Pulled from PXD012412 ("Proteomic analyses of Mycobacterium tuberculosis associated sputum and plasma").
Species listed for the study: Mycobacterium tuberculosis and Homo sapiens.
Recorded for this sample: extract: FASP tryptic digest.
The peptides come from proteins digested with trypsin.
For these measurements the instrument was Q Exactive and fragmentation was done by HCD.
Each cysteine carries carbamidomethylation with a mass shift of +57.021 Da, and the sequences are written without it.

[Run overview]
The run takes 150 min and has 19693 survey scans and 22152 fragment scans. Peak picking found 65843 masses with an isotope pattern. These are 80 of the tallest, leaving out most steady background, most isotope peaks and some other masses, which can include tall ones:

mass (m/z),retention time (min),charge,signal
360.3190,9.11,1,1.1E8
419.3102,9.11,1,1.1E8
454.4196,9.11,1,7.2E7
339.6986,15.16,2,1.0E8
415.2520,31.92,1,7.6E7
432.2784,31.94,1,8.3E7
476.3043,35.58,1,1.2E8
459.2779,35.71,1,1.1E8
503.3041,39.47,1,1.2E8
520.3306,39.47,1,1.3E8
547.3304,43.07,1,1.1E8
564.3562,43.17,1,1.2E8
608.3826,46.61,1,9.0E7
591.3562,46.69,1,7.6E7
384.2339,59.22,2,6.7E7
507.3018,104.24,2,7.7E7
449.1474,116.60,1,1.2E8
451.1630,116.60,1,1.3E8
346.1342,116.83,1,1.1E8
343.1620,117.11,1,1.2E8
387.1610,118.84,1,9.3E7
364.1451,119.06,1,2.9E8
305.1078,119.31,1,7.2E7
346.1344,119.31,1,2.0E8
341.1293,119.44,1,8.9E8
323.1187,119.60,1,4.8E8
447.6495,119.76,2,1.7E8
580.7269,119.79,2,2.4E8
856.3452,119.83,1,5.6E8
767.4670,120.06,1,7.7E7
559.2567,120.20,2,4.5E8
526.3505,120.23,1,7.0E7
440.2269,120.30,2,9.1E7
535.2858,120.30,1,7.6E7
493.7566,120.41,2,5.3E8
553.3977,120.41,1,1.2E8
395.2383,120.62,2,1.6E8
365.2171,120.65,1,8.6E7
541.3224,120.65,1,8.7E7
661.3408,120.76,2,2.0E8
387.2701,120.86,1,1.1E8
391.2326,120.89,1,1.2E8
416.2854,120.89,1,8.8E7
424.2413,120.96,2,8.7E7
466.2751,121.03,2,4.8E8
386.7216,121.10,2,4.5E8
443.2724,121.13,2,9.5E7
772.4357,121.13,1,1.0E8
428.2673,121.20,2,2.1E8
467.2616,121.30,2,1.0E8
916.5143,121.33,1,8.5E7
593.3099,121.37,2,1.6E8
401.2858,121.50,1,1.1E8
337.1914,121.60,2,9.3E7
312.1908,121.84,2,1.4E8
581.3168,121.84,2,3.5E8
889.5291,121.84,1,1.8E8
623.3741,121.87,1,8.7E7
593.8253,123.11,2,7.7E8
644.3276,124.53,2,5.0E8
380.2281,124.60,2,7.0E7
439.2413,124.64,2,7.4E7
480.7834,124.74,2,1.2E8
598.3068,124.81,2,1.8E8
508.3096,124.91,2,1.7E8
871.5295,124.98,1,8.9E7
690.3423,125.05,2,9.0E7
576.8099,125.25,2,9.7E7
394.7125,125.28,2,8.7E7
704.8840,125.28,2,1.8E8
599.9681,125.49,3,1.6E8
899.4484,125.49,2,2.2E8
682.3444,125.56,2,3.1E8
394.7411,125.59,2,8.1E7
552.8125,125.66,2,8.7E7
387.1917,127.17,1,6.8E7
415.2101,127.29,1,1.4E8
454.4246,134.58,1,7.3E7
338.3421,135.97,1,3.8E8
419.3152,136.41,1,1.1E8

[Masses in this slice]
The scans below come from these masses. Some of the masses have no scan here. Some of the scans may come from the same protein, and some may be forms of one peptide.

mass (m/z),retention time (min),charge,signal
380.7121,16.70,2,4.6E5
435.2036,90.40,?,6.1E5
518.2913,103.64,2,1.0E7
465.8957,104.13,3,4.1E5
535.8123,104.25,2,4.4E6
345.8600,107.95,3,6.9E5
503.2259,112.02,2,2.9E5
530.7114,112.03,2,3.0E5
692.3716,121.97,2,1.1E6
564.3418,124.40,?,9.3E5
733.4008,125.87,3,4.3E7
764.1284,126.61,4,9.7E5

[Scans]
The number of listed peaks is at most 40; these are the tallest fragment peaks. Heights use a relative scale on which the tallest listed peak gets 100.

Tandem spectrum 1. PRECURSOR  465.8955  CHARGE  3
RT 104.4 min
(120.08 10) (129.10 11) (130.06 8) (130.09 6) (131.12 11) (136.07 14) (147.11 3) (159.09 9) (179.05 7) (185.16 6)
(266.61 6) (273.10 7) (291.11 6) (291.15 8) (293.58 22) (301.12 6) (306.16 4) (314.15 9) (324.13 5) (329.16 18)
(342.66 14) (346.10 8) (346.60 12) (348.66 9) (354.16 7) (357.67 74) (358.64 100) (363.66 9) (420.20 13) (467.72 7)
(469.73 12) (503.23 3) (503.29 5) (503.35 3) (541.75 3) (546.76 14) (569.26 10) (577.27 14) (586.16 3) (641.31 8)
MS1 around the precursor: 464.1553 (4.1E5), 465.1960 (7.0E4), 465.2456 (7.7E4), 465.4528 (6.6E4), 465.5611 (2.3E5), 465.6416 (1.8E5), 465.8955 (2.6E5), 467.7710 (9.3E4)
Top hit: LYKLDKM[+15.9949]QFR with a calcium ion in place of two protons (+37.947 Da); the site is not settled
Match probability: 0.30
Protein: Protein unc-80 homolog (UNC80, Q8N2C7), if the peptide is right
Annotation: 136.07: immonium Y; 120.08: immonium F

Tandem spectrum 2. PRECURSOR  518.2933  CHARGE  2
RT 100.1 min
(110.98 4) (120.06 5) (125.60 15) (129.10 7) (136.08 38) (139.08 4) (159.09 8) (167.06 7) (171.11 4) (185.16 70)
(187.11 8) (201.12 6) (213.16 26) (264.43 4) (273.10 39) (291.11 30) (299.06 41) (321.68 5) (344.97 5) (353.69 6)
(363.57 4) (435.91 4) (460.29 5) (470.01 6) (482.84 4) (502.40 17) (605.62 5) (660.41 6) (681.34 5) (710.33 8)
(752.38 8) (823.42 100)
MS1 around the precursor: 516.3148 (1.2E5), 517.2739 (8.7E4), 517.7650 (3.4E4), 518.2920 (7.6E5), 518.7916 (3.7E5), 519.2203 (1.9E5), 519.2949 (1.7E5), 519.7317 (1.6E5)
Top hit: no confident match

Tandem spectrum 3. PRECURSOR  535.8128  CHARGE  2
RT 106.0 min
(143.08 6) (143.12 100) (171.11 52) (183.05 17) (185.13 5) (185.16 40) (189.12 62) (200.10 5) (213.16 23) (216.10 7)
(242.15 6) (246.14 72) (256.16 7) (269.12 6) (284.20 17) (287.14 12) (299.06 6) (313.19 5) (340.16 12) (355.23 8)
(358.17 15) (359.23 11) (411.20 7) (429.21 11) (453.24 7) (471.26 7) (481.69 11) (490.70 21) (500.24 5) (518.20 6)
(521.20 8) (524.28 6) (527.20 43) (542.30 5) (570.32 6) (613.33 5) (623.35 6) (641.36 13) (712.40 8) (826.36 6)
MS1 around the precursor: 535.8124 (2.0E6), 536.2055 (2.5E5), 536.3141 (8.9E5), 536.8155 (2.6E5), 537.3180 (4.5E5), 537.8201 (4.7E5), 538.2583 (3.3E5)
Top hit: unknown

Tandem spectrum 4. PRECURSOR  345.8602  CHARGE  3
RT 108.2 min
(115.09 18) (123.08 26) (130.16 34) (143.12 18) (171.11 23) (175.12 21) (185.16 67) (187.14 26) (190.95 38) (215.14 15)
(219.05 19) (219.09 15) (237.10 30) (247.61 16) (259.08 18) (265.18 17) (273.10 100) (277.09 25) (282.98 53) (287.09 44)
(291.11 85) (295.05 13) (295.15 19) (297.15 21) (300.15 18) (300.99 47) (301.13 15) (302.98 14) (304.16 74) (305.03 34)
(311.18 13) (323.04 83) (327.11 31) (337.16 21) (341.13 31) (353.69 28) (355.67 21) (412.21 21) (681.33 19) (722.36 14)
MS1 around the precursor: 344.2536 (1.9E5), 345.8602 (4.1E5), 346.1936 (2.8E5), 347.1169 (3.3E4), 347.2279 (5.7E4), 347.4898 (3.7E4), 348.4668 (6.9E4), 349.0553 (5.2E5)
Top hit: VLIEKM[+15.9949]MR
Match probability: 0.60
Annotation: 185.16: a2; 175.12: y1; 412.21: y6++; 355.67: y5++

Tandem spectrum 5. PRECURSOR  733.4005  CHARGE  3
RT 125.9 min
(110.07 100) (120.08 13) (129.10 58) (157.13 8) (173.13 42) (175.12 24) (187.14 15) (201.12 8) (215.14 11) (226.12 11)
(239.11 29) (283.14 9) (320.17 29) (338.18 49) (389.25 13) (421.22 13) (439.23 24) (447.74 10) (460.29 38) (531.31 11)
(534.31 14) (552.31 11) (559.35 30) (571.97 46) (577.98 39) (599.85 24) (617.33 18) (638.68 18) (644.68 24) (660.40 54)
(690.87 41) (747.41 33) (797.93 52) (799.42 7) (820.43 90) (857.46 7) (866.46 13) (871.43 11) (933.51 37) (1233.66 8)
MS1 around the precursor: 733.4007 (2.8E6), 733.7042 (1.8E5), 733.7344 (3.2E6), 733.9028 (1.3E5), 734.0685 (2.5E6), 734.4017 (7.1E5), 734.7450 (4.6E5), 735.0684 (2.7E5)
Top hit: none found

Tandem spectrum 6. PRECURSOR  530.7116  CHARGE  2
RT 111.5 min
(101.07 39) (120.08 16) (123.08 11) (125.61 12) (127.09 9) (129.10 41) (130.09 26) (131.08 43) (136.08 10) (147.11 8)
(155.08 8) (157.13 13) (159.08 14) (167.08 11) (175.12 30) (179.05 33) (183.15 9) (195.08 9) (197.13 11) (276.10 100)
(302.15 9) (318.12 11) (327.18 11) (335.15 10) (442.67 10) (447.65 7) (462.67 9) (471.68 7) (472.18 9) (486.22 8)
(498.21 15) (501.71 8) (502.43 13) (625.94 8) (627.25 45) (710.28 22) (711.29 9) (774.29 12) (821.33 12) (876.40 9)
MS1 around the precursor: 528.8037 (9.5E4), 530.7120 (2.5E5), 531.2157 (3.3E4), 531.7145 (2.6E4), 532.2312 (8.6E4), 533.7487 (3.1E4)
Top hit: SAQM[+15.9949]EYCR
Match probability: 0.99
Protein: Fibrinogen beta chain (FGB, P02675)
Annotation: 627.25: y4; 131.08: a2; 101.07: immonium Q; 175.12: y1; 498.21: y3; 159.08: b2; 774.29: y5; 318.12: y2-NH3; 136.08: immonium Y; 335.15: y2; 442.67: y6-H2O++

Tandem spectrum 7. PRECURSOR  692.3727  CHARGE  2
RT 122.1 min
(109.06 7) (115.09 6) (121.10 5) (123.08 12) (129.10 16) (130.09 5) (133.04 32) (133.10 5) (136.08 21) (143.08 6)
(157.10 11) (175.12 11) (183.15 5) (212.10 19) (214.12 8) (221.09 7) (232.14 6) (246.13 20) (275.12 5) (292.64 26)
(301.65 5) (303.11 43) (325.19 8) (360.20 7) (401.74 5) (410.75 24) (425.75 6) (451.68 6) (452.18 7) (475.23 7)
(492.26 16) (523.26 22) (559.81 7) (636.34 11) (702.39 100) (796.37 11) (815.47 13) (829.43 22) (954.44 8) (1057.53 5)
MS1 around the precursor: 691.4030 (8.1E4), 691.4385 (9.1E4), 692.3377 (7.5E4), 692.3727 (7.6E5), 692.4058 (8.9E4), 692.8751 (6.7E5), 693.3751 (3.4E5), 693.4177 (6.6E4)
Top hit: [+43.0058]-IGLDLPALNMQR
Match probability: 0.40
Protein: Myeloperoxidase (MPO, P05164), if the peptide is right
Annotation: 829.43: y7; 129.10: a1; 175.12: y1; 157.10: b1; 214.12: b2

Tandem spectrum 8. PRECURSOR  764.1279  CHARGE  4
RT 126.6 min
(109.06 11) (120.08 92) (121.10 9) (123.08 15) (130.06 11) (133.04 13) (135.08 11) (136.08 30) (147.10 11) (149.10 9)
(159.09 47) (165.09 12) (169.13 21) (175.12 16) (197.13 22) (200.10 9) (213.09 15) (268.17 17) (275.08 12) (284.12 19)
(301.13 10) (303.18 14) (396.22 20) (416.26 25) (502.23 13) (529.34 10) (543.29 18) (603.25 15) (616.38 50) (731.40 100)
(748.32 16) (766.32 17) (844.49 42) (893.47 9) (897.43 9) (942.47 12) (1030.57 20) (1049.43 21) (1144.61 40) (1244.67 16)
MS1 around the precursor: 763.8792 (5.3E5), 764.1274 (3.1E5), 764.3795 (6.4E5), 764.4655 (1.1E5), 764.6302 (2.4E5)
Top hit: GGCASGLYPDAFAPVAQFVNWIDSIIQR at M+1
Match probability: 0.90
Protein: Neutrophil elastase (ELANE, P08246)
Annotation: 731.40: y6; 120.08: immonium F; 616.38: y5; 159.09: immonium W; 844.49: y7; 1144.61: y9; 136.08: immonium Y; 416.26: y3; 197.13: int. PV; 1049.43: b11; 169.13: int. PV-CO; 1030.57: y8; 396.22: int. PVAQ; 284.12: int. PDA; 543.29: int. PVAQF; 268.17: int. APV; 766.32: b8; 175.12: y1; 603.25: b7; 213.09: int. PD; 303.18: y2; 133.04: immonium C(cam); 502.23: int. WIDS; 275.08: b3; 301.13: int. NW; 529.34: y4; 200.10: int. AQ

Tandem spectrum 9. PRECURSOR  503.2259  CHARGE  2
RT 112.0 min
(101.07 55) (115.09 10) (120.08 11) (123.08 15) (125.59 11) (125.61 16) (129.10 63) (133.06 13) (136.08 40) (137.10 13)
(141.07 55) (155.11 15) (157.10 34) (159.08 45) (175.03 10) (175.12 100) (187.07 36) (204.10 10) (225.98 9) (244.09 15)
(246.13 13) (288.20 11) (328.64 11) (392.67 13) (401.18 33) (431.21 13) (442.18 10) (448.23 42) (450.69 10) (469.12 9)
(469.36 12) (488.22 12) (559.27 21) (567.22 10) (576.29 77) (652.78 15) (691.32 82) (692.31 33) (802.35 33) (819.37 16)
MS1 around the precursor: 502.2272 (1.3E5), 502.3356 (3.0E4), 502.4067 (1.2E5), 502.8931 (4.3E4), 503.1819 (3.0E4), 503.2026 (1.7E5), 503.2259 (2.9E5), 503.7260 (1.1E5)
Top hit: ADQDQCIR
Match probability: 0.90
Protein: Haptoglobin (HP, P00738)
Annotation: 175.12: y1; 691.32: y5; 576.29: y4; 101.07: immonium Q; 159.08: a2; 448.23: y3; 187.07: b2; 802.35: y6-NH3; 401.18: y6-H2O++; 559.27: y4-NH3; 819.37: y6; 244.09: int. DQ; 431.21: y3-NH3; 288.20: y2

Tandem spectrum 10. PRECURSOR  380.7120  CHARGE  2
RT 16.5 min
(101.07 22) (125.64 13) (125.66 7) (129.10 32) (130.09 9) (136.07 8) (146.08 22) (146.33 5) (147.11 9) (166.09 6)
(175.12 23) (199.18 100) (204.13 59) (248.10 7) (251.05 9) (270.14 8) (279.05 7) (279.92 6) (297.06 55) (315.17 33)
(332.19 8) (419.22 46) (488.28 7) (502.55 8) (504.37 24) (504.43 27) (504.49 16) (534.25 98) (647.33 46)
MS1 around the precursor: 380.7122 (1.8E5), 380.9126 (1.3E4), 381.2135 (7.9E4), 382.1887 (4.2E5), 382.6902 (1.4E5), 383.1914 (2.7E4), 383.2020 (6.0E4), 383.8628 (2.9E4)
Top hit: LLDSQGK
Match probability: 0.99
Protein: BPI fold-containing family B member 1 (BPIFB1, Q8TDL5) (or a close relative)
Annotation: 199.18: a2; 534.25: y5; 204.13: y2; 647.33: y6; 419.22: y4; 315.17: y3-NH3; 129.10: y1-H2O; 101.07: immonium Q; 147.11: y1; 130.09: y1-NH3; 332.19: y3

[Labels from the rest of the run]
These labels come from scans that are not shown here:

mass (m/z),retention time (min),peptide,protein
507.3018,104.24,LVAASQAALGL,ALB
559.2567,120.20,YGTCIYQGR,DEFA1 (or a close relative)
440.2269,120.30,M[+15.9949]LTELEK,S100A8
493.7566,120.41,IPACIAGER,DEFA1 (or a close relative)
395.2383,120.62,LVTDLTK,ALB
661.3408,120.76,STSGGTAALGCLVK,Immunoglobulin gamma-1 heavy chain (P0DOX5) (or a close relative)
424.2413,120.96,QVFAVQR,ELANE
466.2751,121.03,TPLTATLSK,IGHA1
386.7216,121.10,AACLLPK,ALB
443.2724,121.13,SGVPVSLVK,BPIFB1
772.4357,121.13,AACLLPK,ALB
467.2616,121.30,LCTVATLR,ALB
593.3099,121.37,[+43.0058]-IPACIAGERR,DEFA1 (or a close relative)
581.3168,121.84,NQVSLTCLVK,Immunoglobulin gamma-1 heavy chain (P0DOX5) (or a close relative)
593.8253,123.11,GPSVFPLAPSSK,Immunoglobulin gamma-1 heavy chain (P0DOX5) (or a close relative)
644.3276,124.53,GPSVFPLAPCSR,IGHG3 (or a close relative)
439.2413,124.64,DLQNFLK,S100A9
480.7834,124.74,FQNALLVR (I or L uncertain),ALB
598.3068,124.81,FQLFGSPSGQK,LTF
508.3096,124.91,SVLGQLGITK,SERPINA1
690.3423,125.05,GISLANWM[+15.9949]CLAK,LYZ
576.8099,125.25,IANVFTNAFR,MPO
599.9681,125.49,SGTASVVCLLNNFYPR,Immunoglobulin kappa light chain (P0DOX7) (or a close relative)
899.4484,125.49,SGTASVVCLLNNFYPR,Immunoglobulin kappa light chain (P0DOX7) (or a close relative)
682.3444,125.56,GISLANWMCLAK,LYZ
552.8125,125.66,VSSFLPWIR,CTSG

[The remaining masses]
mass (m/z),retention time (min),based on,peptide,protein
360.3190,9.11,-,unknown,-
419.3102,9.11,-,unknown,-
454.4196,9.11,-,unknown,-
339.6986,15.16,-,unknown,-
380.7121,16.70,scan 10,LLDSQGK,BPIFB1 (or a close relative)
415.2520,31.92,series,"probably a PEG-type polymer or detergent, one of a series 44.026 Da apart in neutral mass",-
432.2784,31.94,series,"probably a PEG-type polymer or detergent, one of a series 44.026 Da apart in neutral mass",-
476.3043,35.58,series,"probably a PEG-type polymer or detergent, one of a series 44.026 Da apart in neutral mass",-
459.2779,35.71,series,"probably a PEG-type polymer or detergent, one of a series 44.026 Da apart in neutral mass",-
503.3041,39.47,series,"probably a PEG-type polymer or detergent, one of a series 44.026 Da apart in neutral mass",-
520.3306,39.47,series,"probably a PEG-type polymer or detergent, one of a series 44.026 Da apart in neutral mass",-
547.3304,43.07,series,"probably a PEG-type polymer or detergent, one of a series 44.026 Da apart in neutral mass",-
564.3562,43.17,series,"probably a PEG-type polymer or detergent, one of a series 44.026 Da apart in neutral mass",-
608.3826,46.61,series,"probably a PEG-type polymer or detergent, one of a series 44.026 Da apart in neutral mass",-
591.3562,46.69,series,"probably a PEG-type polymer or detergent, one of a series 44.026 Da apart in neutral mass",-
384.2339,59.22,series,"probably a PEG-type polymer or detergent, one of a series 44.026 Da apart in neutral mass",-
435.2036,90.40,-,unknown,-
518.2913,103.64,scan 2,unknown,-
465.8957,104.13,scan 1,LYKLDKM[+15.9949]QFR with a calcium ion in place of two protons (+37.947 Da) (unlocalised) (only a guess),"UNC80, if the peptide is right"
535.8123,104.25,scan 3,unknown,-
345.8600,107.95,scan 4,VLIEKM[+15.9949]MR (uncertain),-
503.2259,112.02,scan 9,ADQDQCIR,HP
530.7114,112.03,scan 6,SAQM[+15.9949]EYCR,FGB
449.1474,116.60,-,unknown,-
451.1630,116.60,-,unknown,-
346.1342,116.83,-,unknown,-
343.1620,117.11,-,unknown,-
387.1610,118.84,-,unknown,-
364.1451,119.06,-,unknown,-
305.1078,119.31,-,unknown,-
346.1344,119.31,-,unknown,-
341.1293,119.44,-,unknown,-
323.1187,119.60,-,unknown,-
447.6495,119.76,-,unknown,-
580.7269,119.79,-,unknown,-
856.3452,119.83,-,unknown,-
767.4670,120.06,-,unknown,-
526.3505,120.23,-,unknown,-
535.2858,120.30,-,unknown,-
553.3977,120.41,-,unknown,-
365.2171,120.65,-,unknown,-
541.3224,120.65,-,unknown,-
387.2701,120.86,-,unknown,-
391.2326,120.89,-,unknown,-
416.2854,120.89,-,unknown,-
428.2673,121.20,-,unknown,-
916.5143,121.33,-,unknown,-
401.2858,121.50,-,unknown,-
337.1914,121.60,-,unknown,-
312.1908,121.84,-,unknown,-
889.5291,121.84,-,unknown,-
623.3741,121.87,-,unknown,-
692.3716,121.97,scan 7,[+43.0058]-IGLDLPALNMQR (only a guess),"MPO, if the peptide is right"
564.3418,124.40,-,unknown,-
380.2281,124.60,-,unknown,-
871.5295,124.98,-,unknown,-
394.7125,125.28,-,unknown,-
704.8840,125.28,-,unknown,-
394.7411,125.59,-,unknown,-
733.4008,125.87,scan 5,unknown,-
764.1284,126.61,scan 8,GGCASGLYPDAFAPVAQFVNWIDSIIQR at M+1,ELANE
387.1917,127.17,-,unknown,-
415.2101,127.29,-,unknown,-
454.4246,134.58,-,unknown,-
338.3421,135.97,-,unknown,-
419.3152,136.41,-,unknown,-